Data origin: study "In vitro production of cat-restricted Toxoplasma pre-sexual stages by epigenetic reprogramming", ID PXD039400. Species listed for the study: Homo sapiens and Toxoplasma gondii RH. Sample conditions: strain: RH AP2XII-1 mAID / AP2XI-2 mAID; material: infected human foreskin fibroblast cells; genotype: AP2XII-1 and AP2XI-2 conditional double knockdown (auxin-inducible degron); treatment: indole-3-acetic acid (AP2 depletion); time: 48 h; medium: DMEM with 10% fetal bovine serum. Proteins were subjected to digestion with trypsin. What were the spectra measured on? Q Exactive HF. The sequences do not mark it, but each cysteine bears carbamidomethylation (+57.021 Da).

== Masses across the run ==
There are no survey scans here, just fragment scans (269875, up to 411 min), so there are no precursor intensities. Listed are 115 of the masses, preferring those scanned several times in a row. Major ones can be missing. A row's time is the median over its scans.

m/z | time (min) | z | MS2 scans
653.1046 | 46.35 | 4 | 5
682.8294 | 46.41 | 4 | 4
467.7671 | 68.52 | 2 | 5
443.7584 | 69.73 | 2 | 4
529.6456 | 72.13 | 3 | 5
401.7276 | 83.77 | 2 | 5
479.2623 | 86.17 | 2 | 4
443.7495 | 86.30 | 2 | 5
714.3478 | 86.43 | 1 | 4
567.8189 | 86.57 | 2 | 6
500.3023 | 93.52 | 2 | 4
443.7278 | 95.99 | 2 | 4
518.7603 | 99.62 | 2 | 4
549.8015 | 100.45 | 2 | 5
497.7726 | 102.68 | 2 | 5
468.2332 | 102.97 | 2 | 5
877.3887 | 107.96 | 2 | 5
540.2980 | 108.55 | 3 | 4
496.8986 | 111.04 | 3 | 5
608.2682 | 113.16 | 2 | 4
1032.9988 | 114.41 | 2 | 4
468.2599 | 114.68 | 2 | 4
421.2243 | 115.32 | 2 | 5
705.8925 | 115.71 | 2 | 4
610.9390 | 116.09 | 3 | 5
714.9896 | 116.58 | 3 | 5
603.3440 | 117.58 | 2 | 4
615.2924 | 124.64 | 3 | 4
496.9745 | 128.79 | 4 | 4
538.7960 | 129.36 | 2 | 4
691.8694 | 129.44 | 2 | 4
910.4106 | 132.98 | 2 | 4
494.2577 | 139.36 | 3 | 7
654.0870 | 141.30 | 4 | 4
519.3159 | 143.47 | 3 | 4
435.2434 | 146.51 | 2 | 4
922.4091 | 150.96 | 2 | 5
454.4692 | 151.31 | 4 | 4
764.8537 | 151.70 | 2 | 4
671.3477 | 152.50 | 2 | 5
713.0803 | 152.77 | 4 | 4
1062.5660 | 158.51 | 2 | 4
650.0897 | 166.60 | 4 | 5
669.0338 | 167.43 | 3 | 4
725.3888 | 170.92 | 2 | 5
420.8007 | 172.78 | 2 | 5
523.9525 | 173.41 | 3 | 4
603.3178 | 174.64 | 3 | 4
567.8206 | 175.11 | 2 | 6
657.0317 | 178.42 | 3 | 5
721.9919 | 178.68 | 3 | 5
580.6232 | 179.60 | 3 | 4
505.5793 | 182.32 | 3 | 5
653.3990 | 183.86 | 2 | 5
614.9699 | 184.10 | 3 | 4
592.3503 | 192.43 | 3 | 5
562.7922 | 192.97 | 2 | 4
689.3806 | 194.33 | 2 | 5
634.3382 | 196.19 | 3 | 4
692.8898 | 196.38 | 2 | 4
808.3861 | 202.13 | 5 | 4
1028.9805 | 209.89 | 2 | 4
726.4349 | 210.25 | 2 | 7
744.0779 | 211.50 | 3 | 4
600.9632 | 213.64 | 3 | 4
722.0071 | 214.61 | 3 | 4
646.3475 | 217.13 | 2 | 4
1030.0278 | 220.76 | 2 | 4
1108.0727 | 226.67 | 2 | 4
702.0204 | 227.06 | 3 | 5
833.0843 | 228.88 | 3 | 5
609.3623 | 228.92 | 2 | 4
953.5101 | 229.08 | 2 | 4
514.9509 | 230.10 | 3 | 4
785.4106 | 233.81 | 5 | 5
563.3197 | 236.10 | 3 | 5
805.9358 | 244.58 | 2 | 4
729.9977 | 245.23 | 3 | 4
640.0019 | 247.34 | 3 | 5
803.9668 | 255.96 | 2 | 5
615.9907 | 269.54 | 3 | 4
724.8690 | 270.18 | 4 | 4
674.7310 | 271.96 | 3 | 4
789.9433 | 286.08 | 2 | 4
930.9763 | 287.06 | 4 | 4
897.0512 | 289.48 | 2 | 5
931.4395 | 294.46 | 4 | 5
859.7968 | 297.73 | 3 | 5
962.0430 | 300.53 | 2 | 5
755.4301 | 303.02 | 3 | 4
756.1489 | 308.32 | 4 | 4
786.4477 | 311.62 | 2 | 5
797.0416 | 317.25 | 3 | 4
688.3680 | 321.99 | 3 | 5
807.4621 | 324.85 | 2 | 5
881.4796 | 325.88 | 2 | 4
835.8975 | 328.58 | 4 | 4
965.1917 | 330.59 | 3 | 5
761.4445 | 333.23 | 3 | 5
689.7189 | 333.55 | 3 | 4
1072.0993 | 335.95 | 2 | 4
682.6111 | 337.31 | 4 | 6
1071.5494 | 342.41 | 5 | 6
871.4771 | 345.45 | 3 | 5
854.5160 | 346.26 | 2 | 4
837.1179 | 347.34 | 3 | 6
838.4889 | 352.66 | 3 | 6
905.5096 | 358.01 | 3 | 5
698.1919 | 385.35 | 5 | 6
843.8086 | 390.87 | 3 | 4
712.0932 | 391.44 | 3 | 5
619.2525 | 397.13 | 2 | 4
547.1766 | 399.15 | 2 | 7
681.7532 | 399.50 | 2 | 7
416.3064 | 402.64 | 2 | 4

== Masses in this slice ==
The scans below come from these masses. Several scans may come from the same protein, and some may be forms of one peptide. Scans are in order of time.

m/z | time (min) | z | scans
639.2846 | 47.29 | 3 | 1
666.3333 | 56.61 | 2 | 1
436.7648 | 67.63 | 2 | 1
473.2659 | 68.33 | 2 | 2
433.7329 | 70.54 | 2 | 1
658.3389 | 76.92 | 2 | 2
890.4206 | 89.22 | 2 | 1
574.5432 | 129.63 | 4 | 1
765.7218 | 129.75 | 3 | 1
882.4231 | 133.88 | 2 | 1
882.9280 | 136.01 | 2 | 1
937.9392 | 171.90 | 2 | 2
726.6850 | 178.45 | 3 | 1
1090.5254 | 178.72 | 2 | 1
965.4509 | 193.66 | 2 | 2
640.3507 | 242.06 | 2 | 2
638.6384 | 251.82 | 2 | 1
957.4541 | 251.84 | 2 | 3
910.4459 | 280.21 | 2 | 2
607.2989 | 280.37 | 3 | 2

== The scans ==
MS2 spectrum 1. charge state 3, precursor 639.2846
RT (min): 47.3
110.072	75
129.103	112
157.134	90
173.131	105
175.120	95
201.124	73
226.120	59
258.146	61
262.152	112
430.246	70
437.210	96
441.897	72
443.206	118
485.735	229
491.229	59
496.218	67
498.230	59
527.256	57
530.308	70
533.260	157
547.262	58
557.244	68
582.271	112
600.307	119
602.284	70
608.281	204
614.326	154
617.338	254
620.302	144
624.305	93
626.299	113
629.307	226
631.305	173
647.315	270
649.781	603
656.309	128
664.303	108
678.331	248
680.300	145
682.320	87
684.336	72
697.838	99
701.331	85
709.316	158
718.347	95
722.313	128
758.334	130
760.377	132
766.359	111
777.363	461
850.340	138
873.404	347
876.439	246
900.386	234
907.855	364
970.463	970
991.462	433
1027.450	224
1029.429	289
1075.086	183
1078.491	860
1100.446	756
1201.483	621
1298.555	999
Peak assignments:
110.072	immonium H
129.103	y1-H2O
173.131	a2
201.124	b2
258.146	b3
527.256	y5
547.262	b6
649.781	y12 2+
656.309	y6
900.386	y8
1029.429	y9
1100.446	y10
1201.483	y11
1298.555	y12
Top hit: SLGM[+15.9949]AAAPTAEEDEHAGDK [almost certain, 99%]
Protein: Histidine--tRNA ligase, cytoplasmic (TGRH88_032790, A0A7J6K6H5, Toxoplasma gondii)

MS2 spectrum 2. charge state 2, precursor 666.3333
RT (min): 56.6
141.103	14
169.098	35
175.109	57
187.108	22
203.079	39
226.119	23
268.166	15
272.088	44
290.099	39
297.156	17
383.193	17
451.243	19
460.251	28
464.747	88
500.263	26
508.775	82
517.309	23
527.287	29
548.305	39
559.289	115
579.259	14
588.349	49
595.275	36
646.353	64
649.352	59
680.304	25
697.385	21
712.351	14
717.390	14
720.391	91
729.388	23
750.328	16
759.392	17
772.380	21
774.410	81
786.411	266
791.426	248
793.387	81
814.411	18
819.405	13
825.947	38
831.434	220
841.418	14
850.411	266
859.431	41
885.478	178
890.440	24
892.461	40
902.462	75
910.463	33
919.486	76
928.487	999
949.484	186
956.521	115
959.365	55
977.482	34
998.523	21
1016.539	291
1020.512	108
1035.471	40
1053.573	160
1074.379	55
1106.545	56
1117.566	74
Peak assignments:
187.108	a2
383.193	b4
460.251	y4
527.287	y11-CH4SO 2+
559.289	y11 2+
646.353	y6
729.388	y7-CH4SO
786.411	y8-CH4SO
793.387	y7
850.411	y8
885.478	y9-CH4SO
949.484	y9
956.521	y10-CH4SO
1020.512	y10
1053.573	y11-CH4SO
1117.566	y11
Top hit: DVPAVGM[+15.9949]SVGVER [highly likely, 90%]
Protein: Histidine--tRNA ligase, cytoplasmic (TGRH88_032790, A0A7J6K6H5, Toxoplasma gondii)

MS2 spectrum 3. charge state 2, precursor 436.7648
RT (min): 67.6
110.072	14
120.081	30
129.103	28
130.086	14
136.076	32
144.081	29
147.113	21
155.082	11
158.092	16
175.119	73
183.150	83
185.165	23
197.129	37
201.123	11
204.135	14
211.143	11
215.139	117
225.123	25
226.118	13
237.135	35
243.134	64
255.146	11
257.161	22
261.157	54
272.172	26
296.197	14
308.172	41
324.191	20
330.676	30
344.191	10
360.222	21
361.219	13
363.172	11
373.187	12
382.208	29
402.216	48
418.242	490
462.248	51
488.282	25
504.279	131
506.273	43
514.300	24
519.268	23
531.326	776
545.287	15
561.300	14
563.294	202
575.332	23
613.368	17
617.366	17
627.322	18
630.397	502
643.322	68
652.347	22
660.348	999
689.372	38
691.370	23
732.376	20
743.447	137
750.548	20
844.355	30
Peak assignments:
158.092	y1-NH3
175.119	y1
215.139	a2
225.123	b2-H2O
243.134	b2
257.161	y2-NH3
324.191	b3-H2O
344.191	y3-NH3
361.219	y3
418.242	y4
514.300	y5-NH3
531.326	y5
613.368	y6-NH3
630.397	y6
Top hit: ELVLGSVR [almost certain, 99%]
Protein: Histidine--tRNA ligase, cytoplasmic (TGRH88_032790, A0A7J6K6H5, Toxoplasma gondii)
Likely interfering peptide: VHAPGLNLSGVGGK, 3+, precursor 435.92. Ions: y1 147.113, y2 204.135, b2 237.135, y3 261.157, b3 308.172, y4 360.222, b5 462.248, y6 504.279, b6 575.332, y7 617.366, b7 689.372

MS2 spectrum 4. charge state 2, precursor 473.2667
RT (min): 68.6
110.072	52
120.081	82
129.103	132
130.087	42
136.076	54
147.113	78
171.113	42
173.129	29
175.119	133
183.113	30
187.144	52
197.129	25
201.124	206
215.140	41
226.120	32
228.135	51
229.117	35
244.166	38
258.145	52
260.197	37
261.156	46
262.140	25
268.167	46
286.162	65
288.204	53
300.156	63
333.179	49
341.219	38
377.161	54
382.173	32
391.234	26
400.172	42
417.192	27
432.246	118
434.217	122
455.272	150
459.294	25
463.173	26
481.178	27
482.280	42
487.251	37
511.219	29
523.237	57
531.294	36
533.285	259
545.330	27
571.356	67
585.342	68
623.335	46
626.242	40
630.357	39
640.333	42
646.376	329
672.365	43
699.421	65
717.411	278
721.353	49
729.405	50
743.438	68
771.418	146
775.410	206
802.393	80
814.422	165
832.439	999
Peak assignments:
171.113	b2
175.119	y1
228.135	int. VQ
300.156	b3
341.219	int. LVQ
417.192	y3-NH3
434.217	y3
533.285	y4
623.335	b6-NH3
646.376	y5
771.418	b7
775.410	y6
814.422	y7-H2O
832.439	y7
Top hit: LGELVQMR [highly likely, 95%]
Protein: Histidine--tRNA ligase, cytoplasmic (TGRH88_032790, A0A7J6K6H5, Toxoplasma gondii)

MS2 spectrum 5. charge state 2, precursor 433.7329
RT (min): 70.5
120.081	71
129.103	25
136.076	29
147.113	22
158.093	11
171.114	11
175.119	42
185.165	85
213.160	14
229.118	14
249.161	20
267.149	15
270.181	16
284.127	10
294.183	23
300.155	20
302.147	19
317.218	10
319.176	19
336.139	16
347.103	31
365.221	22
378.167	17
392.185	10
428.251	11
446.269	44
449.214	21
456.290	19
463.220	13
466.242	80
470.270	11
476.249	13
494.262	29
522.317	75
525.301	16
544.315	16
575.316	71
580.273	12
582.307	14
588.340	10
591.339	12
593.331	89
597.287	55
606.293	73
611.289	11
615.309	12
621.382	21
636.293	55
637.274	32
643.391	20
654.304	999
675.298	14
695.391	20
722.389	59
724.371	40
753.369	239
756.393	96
Peak assignments:
120.081	immonium F
158.093	y1-NH3
175.119	y1
185.165	a2
213.160	b2
270.181	b3
302.147	y3-NH3
319.176	y3
336.139	int. GMF
449.214	y4-NH3
466.242	y4
597.287	y5
636.293	y6-H2O
637.274	y6-NH3
654.304	y6
753.369	y7
Top hit: LVGMFSGR [almost certain, 99%]
Protein: Histidine--tRNA ligase, cytoplasmic (TGRH88_032790, A0A7J6K6H5, Toxoplasma gondii)

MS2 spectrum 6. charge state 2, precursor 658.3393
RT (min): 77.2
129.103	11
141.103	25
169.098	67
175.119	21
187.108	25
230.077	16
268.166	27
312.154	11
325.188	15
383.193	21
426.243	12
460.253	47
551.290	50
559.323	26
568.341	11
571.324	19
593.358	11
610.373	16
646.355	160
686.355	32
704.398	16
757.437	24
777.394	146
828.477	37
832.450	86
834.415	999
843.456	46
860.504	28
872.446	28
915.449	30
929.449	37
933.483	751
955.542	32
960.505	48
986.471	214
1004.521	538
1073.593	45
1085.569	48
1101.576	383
Compared with scan 2, this peptide measures about 15.99 Da lighter. Shared peaks include scan 2's b4, y4 and y6. Moved by the same mass: scan 2's y7 to 777.394, y8 to 834.415, y9 to 933.483, y10 to 1004.521, y11 to 1101.576.
Peak assignments:
141.103	int. PA-CO
169.098	int. PA
175.119	y1
187.108	a2
268.166	int. VPA
312.154	b3
325.188	int. PAVG
383.193	b4
460.253	y4
551.290	y11 2+
559.323	y5
646.355	y6
777.394	y7
834.415	y8
933.483	y9
1004.521	y10
1101.576	y11
Top hit: DVPAVGMSVGVER [almost certain, 99%]
Protein: Histidine--tRNA ligase, cytoplasmic (TGRH88_032790, A0A7J6K6H5, Toxoplasma gondii)
Likely interfering peptide: TEEQAFALGPPR, 2+, precursor 658.34. Ions: y4 426.243, y7 757.437, y8 828.477, y10 1085.569

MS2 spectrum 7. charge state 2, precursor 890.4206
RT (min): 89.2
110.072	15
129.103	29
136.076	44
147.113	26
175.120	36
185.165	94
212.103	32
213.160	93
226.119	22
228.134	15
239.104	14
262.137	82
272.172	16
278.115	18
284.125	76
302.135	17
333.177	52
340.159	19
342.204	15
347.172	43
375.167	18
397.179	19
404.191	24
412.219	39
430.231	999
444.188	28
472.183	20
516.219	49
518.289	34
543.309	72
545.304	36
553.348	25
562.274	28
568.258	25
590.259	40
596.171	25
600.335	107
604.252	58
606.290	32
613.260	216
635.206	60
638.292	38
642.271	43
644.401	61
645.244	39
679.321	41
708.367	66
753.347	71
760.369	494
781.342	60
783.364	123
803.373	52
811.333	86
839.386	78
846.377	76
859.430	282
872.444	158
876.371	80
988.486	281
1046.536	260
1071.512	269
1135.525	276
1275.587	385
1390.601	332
Peak assignments:
129.103	y1-H2O
147.113	y1
185.165	a2
213.160	b2
262.137	y2
284.125	int. PAD
333.177	y3
342.204	int. LLD
412.219	y4-H2O
430.231	y4
543.309	y5
568.258	y10 2+
600.335	y6
760.369	y7
859.430	y8
988.486	y9
1071.512	y10-CH4SO
1135.525	y10
1390.601	y13-CH4SO
Top hit: VLLDGM[+15.9949]M[+15.9949]EVCGLPADK [almost certain, 99%]
Protein: Histidine--tRNA ligase, cytoplasmic (TGRH88_032790, A0A7J6K6H5, Toxoplasma gondii)

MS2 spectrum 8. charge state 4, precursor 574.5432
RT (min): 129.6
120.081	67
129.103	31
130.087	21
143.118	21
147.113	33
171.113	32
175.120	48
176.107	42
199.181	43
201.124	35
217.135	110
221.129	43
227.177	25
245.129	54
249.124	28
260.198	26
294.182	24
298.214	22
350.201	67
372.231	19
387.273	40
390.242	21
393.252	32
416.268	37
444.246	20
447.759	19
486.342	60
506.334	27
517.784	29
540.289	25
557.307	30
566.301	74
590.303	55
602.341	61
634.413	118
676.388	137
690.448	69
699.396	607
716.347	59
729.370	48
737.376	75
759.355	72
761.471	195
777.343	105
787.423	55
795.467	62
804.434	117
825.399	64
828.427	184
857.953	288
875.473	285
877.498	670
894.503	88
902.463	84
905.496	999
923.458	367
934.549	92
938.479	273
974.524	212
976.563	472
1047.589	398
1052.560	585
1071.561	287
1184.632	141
Peak assignments:
120.081	immonium F
175.120	y1
221.129	a2
249.124	b2
350.201	y6 2+
416.268	y4
444.246	int. SIDK
602.341	y5
699.396	y6
828.427	y7
857.953	y15 2+
1071.561	y9
1184.632	y10
Top hit: FTTACSSIDKLDKEPWAAVR [highly likely, 90%]
Protein: Histidine--tRNA ligase, cytoplasmic (TGRH88_032790, A0A7J6K6H5, Toxoplasma gondii)

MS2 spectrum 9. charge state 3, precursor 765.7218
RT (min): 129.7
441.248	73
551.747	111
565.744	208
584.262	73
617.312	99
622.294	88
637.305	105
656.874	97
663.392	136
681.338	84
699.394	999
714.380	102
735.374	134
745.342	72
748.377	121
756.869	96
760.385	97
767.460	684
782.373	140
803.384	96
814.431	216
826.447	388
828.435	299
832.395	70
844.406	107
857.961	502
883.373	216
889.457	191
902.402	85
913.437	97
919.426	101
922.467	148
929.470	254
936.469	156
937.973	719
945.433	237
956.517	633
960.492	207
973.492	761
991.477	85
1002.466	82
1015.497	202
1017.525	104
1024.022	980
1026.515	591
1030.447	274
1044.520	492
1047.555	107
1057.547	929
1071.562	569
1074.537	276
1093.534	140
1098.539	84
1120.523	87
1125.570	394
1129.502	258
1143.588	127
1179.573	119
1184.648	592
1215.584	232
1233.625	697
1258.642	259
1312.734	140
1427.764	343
The same neutral mass as scan 8, in a different charge state and at about the same time. Shared peaks include that scan's y6, y7, y9, y10 and y15 2+.
Peak assignments:
656.874	y11 2+
699.394	y6
714.380	y12 2+
814.431	y14 2+
828.435	y7
857.961	y15 2+
929.470	y16-NH3 2+
937.973	y16 2+
956.517	y8
973.492	y17 2+
1002.466	b18-H2O 2+
1015.497	y18-NH3 2+
1024.022	y18 2+
1071.562	y9
1074.537	y19 2+
1184.648	y10
1312.734	y11
1427.764	y12
Top hit: FTTACSSIDKLDKEPWAAVR [almost certain, 99%]
Protein: Histidine--tRNA ligase, cytoplasmic (TGRH88_032790, A0A7J6K6H5, Toxoplasma gondii)

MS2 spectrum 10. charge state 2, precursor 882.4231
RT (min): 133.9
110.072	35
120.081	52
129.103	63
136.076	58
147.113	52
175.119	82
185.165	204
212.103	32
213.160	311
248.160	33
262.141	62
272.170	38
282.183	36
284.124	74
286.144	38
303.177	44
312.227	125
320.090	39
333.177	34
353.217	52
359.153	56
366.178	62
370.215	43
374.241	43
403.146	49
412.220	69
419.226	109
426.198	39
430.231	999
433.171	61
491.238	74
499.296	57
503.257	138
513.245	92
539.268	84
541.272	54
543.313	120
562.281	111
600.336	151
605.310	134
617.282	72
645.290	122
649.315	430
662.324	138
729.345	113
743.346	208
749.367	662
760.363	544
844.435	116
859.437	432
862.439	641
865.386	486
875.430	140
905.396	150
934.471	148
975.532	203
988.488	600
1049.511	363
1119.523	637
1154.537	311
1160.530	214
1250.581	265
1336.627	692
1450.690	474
Relative to scan 7, this peptide measures about 16.00 Da lighter. Recurring here: scan 7's y2, y3, y4, y5, y6, y7, y8 and y9. Moved by the same mass: scan 7's y10 to 1119.523.
Peak assignments:
129.103	y1-H2O
147.113	y1
185.165	a2
213.160	b2
262.141	y2
282.183	int. LPA
284.124	int. PAD
320.090	int. DGM[+15.9949]
333.177	y3
412.220	y4-H2O
430.231	y4
543.313	y5
600.336	y6
743.346	y7-NH3
760.363	y7
859.437	y8
988.488	y9
1119.523	y10
Top hit: VLLDGM[+15.9949]MEVCGLPADK [almost certain, 98%]
Protein: Histidine--tRNA ligase, cytoplasmic (TGRH88_032790, A0A7J6K6H5, Toxoplasma gondii)

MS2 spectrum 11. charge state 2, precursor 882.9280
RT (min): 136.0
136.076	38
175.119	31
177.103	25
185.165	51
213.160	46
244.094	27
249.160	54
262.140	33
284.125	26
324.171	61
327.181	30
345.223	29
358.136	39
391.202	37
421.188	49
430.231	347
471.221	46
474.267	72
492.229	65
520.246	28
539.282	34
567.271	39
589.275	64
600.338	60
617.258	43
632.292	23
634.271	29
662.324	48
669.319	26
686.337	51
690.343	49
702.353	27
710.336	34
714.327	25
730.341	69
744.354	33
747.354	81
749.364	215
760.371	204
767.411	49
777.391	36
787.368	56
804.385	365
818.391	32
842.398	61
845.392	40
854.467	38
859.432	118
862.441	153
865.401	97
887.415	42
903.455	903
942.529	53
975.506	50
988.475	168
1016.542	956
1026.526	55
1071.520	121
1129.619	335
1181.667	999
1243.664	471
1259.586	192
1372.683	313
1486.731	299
Peak assignments:
185.165	a2
213.160	b2
262.140	y2
430.231	y4
600.338	y6
760.371	y7
842.398	y8-NH3
859.432	y8
887.415	b8-H2O
988.475	y9
1259.586	y12-CH4SO
Top hit: VLLDGM[+15.9949]MEVCGLPADK as its M+1 isotope [about even, 50%]; alternatively VLLDGMM[+15.9949]EVCGLPADK as its M+1 isotope [about even, 40%]
The site of the modification is ambiguous.
Protein: Histidine--tRNA ligase, cytoplasmic (TGRH88_032790, A0A7J6K6H5, Toxoplasma gondii)

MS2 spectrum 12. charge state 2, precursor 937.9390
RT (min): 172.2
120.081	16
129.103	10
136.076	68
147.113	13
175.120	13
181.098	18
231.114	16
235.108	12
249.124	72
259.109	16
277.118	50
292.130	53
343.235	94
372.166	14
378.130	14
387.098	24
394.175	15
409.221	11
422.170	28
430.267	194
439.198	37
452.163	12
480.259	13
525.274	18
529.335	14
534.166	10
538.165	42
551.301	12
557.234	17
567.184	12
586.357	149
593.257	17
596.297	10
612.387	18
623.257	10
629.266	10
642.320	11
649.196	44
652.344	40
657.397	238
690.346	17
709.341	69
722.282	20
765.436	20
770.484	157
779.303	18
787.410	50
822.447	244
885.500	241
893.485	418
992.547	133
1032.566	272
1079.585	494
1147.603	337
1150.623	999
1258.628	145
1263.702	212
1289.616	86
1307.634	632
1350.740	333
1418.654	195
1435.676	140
Peak assignments:
120.081	immonium F
129.103	y1-H2O
136.076	immonium Y
147.113	y1
249.124	a2
259.109	b2-H2O
277.118	b2
292.130	int. YQ
343.235	y3
378.130	int. DFD
422.170	b3-H2O
430.267	y4
439.198	int. FYQ
452.163	int. YQC
529.335	y5
538.165	int. CDFD
567.184	int. YQCD
586.357	y6
657.397	y7
709.341	y13-H2O 2+
770.484	y8
885.500	y9
1032.566	y10
1147.603	y11
1289.616	y12-H2O
1307.634	y12
1418.654	y13-NH3
1435.676	y13
Top hit: EFYQCDFDIAGVSPVK [almost certain, 99%]
Protein: Histidine--tRNA ligase, cytoplasmic (TGRH88_032790, A0A7J6K6H5, Toxoplasma gondii)

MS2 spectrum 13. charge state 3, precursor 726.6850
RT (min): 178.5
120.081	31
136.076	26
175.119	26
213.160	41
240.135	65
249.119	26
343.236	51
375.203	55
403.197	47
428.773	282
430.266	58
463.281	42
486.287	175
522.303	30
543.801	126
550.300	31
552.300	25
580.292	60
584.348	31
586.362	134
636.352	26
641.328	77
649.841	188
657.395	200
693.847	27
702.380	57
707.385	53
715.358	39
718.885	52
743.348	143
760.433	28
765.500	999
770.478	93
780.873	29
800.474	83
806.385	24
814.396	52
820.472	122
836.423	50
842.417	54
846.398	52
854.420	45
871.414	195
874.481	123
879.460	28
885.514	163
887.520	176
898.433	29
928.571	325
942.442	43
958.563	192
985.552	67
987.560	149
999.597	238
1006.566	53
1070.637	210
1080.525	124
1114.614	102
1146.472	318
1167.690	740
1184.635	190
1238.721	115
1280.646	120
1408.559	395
Compared with scan 12, the neutral mass is about 303.17 Da heavier. Recurring here: that scan's y3, y4, y6, y7, y8 and y9. Moved by the same mass: that scan's b2 to 580.292 (b4 here).
Peak assignments:
120.081	immonium F
136.076	immonium Y
343.236	y3
430.266	y4
580.292	b4
586.362	y6
657.395	y7
715.358	a5
743.348	b5
770.478	y8
871.414	b6
885.514	y9
1146.472	b8
1408.559	b10
Top hit: FREFYQCDFDIAGVSPVK [almost certain, 99%]
Protein: Histidine--tRNA ligase, cytoplasmic (TGRH88_032790, A0A7J6K6H5, Toxoplasma gondii)
Likely interfering peptide: VLAPAAYPAVLPLR, 2+, precursor 725.94. Ions: y1 175.119, b2 213.160, y7 765.500, y8 928.571, y9 999.597, y10 1070.637, y11 1167.690

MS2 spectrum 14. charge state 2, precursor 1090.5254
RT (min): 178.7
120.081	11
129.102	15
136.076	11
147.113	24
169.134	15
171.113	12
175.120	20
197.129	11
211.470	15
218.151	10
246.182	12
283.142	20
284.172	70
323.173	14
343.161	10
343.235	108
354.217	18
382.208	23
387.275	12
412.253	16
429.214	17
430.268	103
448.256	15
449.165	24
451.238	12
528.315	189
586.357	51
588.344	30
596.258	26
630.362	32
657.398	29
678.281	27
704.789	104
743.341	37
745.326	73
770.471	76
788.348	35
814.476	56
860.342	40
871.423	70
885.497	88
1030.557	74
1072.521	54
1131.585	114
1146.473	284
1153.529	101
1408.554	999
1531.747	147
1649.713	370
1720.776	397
Peak assignments:
120.081	immonium F
129.102	y1-H2O
136.076	immonium Y
147.113	y1
169.134	int. PV-CO
197.129	int. PV
246.182	y2
343.235	y3
412.253	y4-H2O
430.268	y4
586.357	y6
657.398	y7
704.789	b10 2+
770.471	y8
871.423	b6
885.497	y9
1146.473	b8
1408.554	b10
1649.713	b13
Top hit: FREFYQCDFDIAGVSPVK as its M+2 isotope [almost certain, 99%]
Protein: Histidine--tRNA ligase, cytoplasmic (TGRH88_032790, A0A7J6K6H5, Toxoplasma gondii)

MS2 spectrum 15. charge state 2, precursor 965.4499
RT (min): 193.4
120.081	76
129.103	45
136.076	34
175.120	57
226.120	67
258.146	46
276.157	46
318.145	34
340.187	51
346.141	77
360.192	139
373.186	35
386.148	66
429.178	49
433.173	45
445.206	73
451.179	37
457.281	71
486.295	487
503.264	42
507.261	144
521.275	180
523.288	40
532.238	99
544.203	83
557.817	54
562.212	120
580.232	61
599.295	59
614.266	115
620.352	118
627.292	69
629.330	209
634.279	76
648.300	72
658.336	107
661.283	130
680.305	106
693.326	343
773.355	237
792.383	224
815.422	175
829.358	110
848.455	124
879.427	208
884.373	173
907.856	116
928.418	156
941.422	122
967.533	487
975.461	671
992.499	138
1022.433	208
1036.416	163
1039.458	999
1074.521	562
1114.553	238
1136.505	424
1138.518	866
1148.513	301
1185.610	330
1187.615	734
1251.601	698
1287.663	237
Peak assignments:
120.081	immonium F
129.103	y1-H2O
346.141	b3-H2O
457.281	y4-CH4SO
503.264	y4-H2O
521.275	y4
562.212	b5-H2O
580.232	b5
629.330	y6-CH4SO
661.283	b6-H2O
693.326	y6
792.383	b7
879.427	y8
975.461	y9-CH4SO
1022.433	y9-NH3
1039.458	y9
1074.521	y10-CH4SO
1138.518	b10
1187.615	y11-CH4SO
1251.601	y11
Top hit: ESFTDVLVCSVGDNM[+15.9949]LK [almost certain, 99%]
Protein: Histidine--tRNA ligase, cytoplasmic (TGRH88_032790, A0A7J6K6H5, Toxoplasma gondii)

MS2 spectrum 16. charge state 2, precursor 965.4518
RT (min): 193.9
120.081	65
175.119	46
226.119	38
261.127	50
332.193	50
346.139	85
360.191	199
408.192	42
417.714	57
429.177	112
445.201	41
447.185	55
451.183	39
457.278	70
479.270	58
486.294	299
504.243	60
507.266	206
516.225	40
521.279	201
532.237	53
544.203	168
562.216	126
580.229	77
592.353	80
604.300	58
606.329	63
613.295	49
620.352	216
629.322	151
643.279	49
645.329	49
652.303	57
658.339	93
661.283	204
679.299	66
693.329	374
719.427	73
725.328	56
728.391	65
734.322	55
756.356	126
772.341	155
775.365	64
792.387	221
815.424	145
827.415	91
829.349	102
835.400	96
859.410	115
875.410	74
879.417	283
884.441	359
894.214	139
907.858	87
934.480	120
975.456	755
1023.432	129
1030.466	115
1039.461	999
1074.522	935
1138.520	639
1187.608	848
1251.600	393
The same precursor as scan 15. The peaks in common include that scan's b5, b7, b10, y4, y6 and y9.
Peak assignments:
120.081	immonium F
346.139	b3-H2O
451.183	int. SFTD
457.278	y4-CH4SO
521.279	y4
562.216	b5-H2O
580.229	b5
661.283	b6-H2O
679.299	b6
693.329	y6
775.365	y7-NH3
792.387	b7
1039.461	y9
1138.520	b10
Top hit: ESFTDVLVCSVGDNM[+15.9949]LK [almost certain, 99%]
Protein: Histidine--tRNA ligase, cytoplasmic (TGRH88_032790, A0A7J6K6H5, Toxoplasma gondii)

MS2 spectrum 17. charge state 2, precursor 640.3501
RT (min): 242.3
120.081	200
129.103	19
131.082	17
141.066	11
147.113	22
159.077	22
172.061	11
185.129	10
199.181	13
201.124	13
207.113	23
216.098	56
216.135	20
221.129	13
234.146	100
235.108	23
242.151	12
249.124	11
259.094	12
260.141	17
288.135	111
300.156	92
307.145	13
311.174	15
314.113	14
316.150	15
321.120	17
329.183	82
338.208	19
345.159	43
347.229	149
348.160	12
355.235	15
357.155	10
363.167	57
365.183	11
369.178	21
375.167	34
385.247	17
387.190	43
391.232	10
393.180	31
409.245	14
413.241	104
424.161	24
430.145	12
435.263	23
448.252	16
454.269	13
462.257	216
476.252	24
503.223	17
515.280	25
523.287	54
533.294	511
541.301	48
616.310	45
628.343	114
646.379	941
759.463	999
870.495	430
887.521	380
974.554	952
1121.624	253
Peak assignments:
120.081	immonium F
129.103	y1-H2O
131.082	a2
141.066	b2-H2O
147.113	y1
159.077	b2
185.129	int. IA
201.124	int. LS
207.113	int. FS-CO
216.098	int. SQ
216.135	y2-H2O
221.129	int. TF-CO
234.146	y2
235.108	int. FS
242.151	int. QI
249.124	int. TF
288.135	b3-H2O
300.156	int. IAD
311.174	int. SQI-H2O
316.150	int. DLS
329.183	int. SQI
345.159	int. FSQ-H2O
347.229	y3
355.235	int. QII
363.167	int. FSQ
365.183	a4
375.167	b4-H2O
387.190	int. ADLS
393.180	b4
413.241	int. IIAD
435.263	y8-H2O 2+
462.257	y4
476.252	int. FSQI
503.223	b5-H2O
515.280	y5-H2O
533.294	y5
616.310	b6-H2O
646.379	y6
759.463	y7
870.495	y8-NH3
887.521	y8
974.554	y9
1121.624	y10
Top hit: GTFSQIIADLSK [almost certain, 99%]
Protein: Histidine--tRNA ligase, cytoplasmic (TGRH88_032790, A0A7J6K6H5, Toxoplasma gondii)

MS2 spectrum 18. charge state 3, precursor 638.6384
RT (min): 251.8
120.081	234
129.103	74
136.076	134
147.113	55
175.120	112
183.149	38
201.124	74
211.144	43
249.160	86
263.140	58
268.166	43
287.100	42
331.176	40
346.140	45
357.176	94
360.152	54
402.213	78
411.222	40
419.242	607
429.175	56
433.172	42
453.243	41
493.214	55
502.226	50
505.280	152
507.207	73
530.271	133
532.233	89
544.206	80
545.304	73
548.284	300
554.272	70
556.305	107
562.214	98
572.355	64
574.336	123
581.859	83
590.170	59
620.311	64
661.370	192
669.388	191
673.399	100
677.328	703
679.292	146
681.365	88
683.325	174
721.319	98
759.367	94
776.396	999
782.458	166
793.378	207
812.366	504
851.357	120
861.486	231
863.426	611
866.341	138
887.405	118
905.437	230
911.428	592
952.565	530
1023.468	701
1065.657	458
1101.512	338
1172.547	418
Against scan 15, the neutral mass is about 15.99 Da lighter. Shifted by that mass: scan 15's y4 to 505.280, y6 to 677.328, y8 to 863.426, y9 to 1023.468.
Peak assignments:
120.081	immonium F
129.103	y1-H2O
147.113	y1
287.100	int. GDN
346.140	b3-H2O
505.280	y4
562.214	b5-H2O
620.311	y5
677.328	y6
679.292	b6
759.367	y7-NH3
776.396	y7
863.426	y8
1023.468	y9
Top hit: ESFTDVLVCSVGDNMLK [almost certain, 99%]
Protein: Histidine--tRNA ligase, cytoplasmic (TGRH88_032790, A0A7J6K6H5, Toxoplasma gondii)

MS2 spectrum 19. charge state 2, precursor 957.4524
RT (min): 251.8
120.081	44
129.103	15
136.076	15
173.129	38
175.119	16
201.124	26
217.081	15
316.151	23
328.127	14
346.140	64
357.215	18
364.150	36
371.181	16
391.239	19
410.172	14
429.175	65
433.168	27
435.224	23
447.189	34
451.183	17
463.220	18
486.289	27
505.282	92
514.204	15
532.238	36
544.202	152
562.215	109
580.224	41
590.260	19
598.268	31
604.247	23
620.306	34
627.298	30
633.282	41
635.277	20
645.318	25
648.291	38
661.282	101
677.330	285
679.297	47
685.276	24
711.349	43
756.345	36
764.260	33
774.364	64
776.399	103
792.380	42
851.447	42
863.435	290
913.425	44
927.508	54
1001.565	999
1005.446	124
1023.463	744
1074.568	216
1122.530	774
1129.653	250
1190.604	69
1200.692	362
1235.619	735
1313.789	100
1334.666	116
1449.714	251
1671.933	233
The same neutral mass as scan 18, in a different charge state and at about the same time. Recurring here: scan 18's b6, y4, y5, y6, y7, y8 and y9.
Peak assignments:
120.081	immonium F
129.103	y1-H2O
217.081	b2
316.151	int. TDV
346.140	b3-H2O
364.150	b3
391.239	y3
447.189	b4-H2O
451.183	int. SFTD
463.220	int. FTDV
505.282	y4
562.215	b5-H2O
580.224	b5
620.306	y5
661.282	b6-H2O
677.330	y6
679.297	b6
774.364	b7-H2O
776.399	y7
792.380	b7
863.435	y8
1005.446	y9-H2O
1023.463	y9
1122.530	y10
1235.619	y11
1449.714	y13
Top hit: ESFTDVLVCSVGDNMLK [almost certain, 99%]
Protein: Histidine--tRNA ligase, cytoplasmic (TGRH88_032790, A0A7J6K6H5, Toxoplasma gondii)

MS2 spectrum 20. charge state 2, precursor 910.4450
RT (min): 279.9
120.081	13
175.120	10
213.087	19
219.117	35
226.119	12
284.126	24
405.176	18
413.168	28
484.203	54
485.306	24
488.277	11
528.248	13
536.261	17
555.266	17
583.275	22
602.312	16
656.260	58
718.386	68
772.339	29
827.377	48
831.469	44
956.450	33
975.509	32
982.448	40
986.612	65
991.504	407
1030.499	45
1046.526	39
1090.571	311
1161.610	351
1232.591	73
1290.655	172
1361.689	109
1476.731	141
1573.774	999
Peak assignments:
175.120	y1
213.087	int. PD
219.117	a2
284.126	int. PDA
413.168	int. PDAE
484.203	int. PDAEA
488.277	y4
583.275	int. PDAEAV
718.386	y6
831.469	y7
991.504	y8
1090.571	y9
1161.610	y10
1290.655	y11
1361.689	y12
1476.731	y13
1573.774	y14
Top hit: M[+15.9949]VPDAEAVCIMVEALR [almost certain, 99%]
Protein: Histidine--tRNA ligase, cytoplasmic (TGRH88_032790, A0A7J6K6H5, Toxoplasma gondii)

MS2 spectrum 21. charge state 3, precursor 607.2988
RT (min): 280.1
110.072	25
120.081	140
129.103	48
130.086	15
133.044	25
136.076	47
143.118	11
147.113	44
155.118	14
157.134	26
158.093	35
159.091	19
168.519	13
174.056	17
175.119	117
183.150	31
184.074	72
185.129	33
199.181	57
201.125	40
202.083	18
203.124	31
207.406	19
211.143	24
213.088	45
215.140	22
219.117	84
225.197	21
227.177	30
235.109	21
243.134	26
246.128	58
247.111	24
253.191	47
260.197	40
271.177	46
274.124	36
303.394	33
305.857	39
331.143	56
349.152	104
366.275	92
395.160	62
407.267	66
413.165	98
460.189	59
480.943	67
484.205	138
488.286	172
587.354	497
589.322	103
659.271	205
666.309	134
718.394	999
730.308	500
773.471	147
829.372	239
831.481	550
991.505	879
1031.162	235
Same neutral mass as scan 20, in a different charge state and at about the same time. Shared peaks include that scan's y1, y4, y6, y7 and y8.
Peak assignments:
133.044	immonium C(cam)
157.134	int. AL-CO
158.093	y1-NH3
175.119	y1
185.129	int. AL
213.088	int. PD
219.117	a2
246.128	int. CI-CO
247.111	b2
271.177	y2-NH3
274.124	int. CI
331.143	int. AVC
413.165	int. PDAE
460.189	int. EAVC
484.205	int. PDAEA
488.286	y4
587.354	y5
659.271	b6
666.309	b7-CH4SO
718.394	y6
730.308	b7
829.372	b8
831.481	y7
991.505	y8
Top hit: M[+15.9949]VPDAEAVCIMVEALR [almost certain, 99%]
Protein: Histidine--tRNA ligase, cytoplasmic (TGRH88_032790, A0A7J6K6H5, Toxoplasma gondii)

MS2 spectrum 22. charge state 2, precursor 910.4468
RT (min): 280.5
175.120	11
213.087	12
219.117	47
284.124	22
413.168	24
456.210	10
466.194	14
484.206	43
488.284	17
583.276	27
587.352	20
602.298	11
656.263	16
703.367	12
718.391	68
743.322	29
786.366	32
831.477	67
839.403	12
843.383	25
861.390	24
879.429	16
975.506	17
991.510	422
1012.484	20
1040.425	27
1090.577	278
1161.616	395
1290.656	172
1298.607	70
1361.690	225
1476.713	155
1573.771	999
Same precursor as scan 20. The peaks in common include scan 20's y7, y8, y9, y10, y11, y12, y13 and y14.
Peak assignments:
175.120	y1
213.087	int. PD
219.117	a2
284.124	int. PDA
413.168	int. PDAE
484.206	int. PDAEA
488.284	y4
583.276	int. PDAEAV
587.352	y5
718.391	y6
831.477	y7
991.510	y8
1090.577	y9
1161.616	y10
1290.656	y11
1361.690	y12
1476.713	y13
1573.771	y14
Top hit: M[+15.9949]VPDAEAVCIMVEALR [almost certain, 99%]
Protein: Histidine--tRNA ligase, cytoplasmic (TGRH88_032790, A0A7J6K6H5, Toxoplasma gondii)

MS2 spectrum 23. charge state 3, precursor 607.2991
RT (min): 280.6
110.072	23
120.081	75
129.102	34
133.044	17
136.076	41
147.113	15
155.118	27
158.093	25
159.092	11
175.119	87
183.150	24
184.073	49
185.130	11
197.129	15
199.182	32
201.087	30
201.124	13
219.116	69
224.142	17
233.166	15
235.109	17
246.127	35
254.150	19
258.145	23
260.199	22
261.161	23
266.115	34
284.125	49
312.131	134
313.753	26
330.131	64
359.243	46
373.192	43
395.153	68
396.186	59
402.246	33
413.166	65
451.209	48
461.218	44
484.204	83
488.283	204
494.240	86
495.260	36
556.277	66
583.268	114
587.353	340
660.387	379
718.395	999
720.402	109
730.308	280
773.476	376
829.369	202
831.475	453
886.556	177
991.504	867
Same neutral mass as scan 20, at another charge. Recurring here: scan 20's y1, y4, y6, y7 and y8.
Peak assignments:
133.044	immonium C(cam)
158.093	y1-NH3
175.119	y1
185.130	int. AL
197.129	int. VP
201.087	int. AE
219.116	a2
284.125	int. PDA
359.243	y3
373.192	int. VCI
413.166	int. PDAE
484.204	int. PDAEA
488.283	y4
587.353	y5
718.395	y6
730.308	b7
829.369	b8
831.475	y7
991.504	y8
Top hit: M[+15.9949]VPDAEAVCIMVEALR [almost certain, 99%]
Protein: Histidine--tRNA ligase, cytoplasmic (TGRH88_032790, A0A7J6K6H5, Toxoplasma gondii)

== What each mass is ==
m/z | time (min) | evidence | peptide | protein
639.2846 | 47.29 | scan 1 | SLGM[+15.9949]AAAPTAEEDEHAGDK | Histidine--tRNA ligase, cytoplasmic (A0A7J6K6H5)
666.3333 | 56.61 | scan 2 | DVPAVGM[+15.9949]SVGVER | Histidine--tRNA ligase, cytoplasmic (A0A7J6K6H5)
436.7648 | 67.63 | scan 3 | ELVLGSVR | Histidine--tRNA ligase, cytoplasmic (A0A7J6K6H5)
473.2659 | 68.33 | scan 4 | LGELVQMR | Histidine--tRNA ligase, cytoplasmic (A0A7J6K6H5)
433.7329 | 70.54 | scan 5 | LVGMFSGR | Histidine--tRNA ligase, cytoplasmic (A0A7J6K6H5)
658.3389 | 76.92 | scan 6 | DVPAVGMSVGVER | Histidine--tRNA ligase, cytoplasmic (A0A7J6K6H5)
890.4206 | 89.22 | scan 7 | VLLDGM[+15.9949]M[+15.9949]EVCGLPADK | Histidine--tRNA ligase, cytoplasmic (A0A7J6K6H5)
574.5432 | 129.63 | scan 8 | FTTACSSIDKLDKEPWAAVR | Histidine--tRNA ligase, cytoplasmic (A0A7J6K6H5)
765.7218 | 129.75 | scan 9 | FTTACSSIDKLDKEPWAAVR | Histidine--tRNA ligase, cytoplasmic (A0A7J6K6H5)
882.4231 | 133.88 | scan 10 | VLLDGM[+15.9949]MEVCGLPADK | Histidine--tRNA ligase, cytoplasmic (A0A7J6K6H5)
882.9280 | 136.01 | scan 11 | VLLDGM[+15.9949]MEVCGLPADK as its M+1 isotope (site uncertain) | Histidine--tRNA ligase, cytoplasmic (A0A7J6K6H5)
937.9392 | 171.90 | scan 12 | EFYQCDFDIAGVSPVK | Histidine--tRNA ligase, cytoplasmic (A0A7J6K6H5)
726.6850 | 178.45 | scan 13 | FREFYQCDFDIAGVSPVK | Histidine--tRNA ligase, cytoplasmic (A0A7J6K6H5)
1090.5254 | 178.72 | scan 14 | FREFYQCDFDIAGVSPVK as its M+2 isotope | Histidine--tRNA ligase, cytoplasmic (A0A7J6K6H5)
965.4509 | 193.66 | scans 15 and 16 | ESFTDVLVCSVGDNM[+15.9949]LK | Histidine--tRNA ligase, cytoplasmic (A0A7J6K6H5)
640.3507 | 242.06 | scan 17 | GTFSQIIADLSK | Histidine--tRNA ligase, cytoplasmic (A0A7J6K6H5)
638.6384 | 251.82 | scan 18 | ESFTDVLVCSVGDNMLK | Histidine--tRNA ligase, cytoplasmic (A0A7J6K6H5)
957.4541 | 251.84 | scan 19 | ESFTDVLVCSVGDNMLK | Histidine--tRNA ligase, cytoplasmic (A0A7J6K6H5)
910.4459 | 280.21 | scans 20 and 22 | M[+15.9949]VPDAEAVCIMVEALR | Histidine--tRNA ligase, cytoplasmic (A0A7J6K6H5)
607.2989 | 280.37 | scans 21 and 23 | M[+15.9949]VPDAEAVCIMVEALR | Histidine--tRNA ligase, cytoplasmic (A0A7J6K6H5)

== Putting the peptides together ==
- Scans 1, 2, 3, 4, 5, 6, 7, 8, 9, 10, 11, 12, 13, 14, 15, 16, 17, 18, 19, 20, 21, 22 and 23: 12 peptides of Histidine--tRNA ligase, cytoplasmic (TGRH88_032790, A0A7J6K6H5, Toxoplasma gondii). These scans cover residues 759-766, 853-886, 903-938, 955-974, 1050-1070, 1078-1096 and 1114-1130 of its 1252 residues.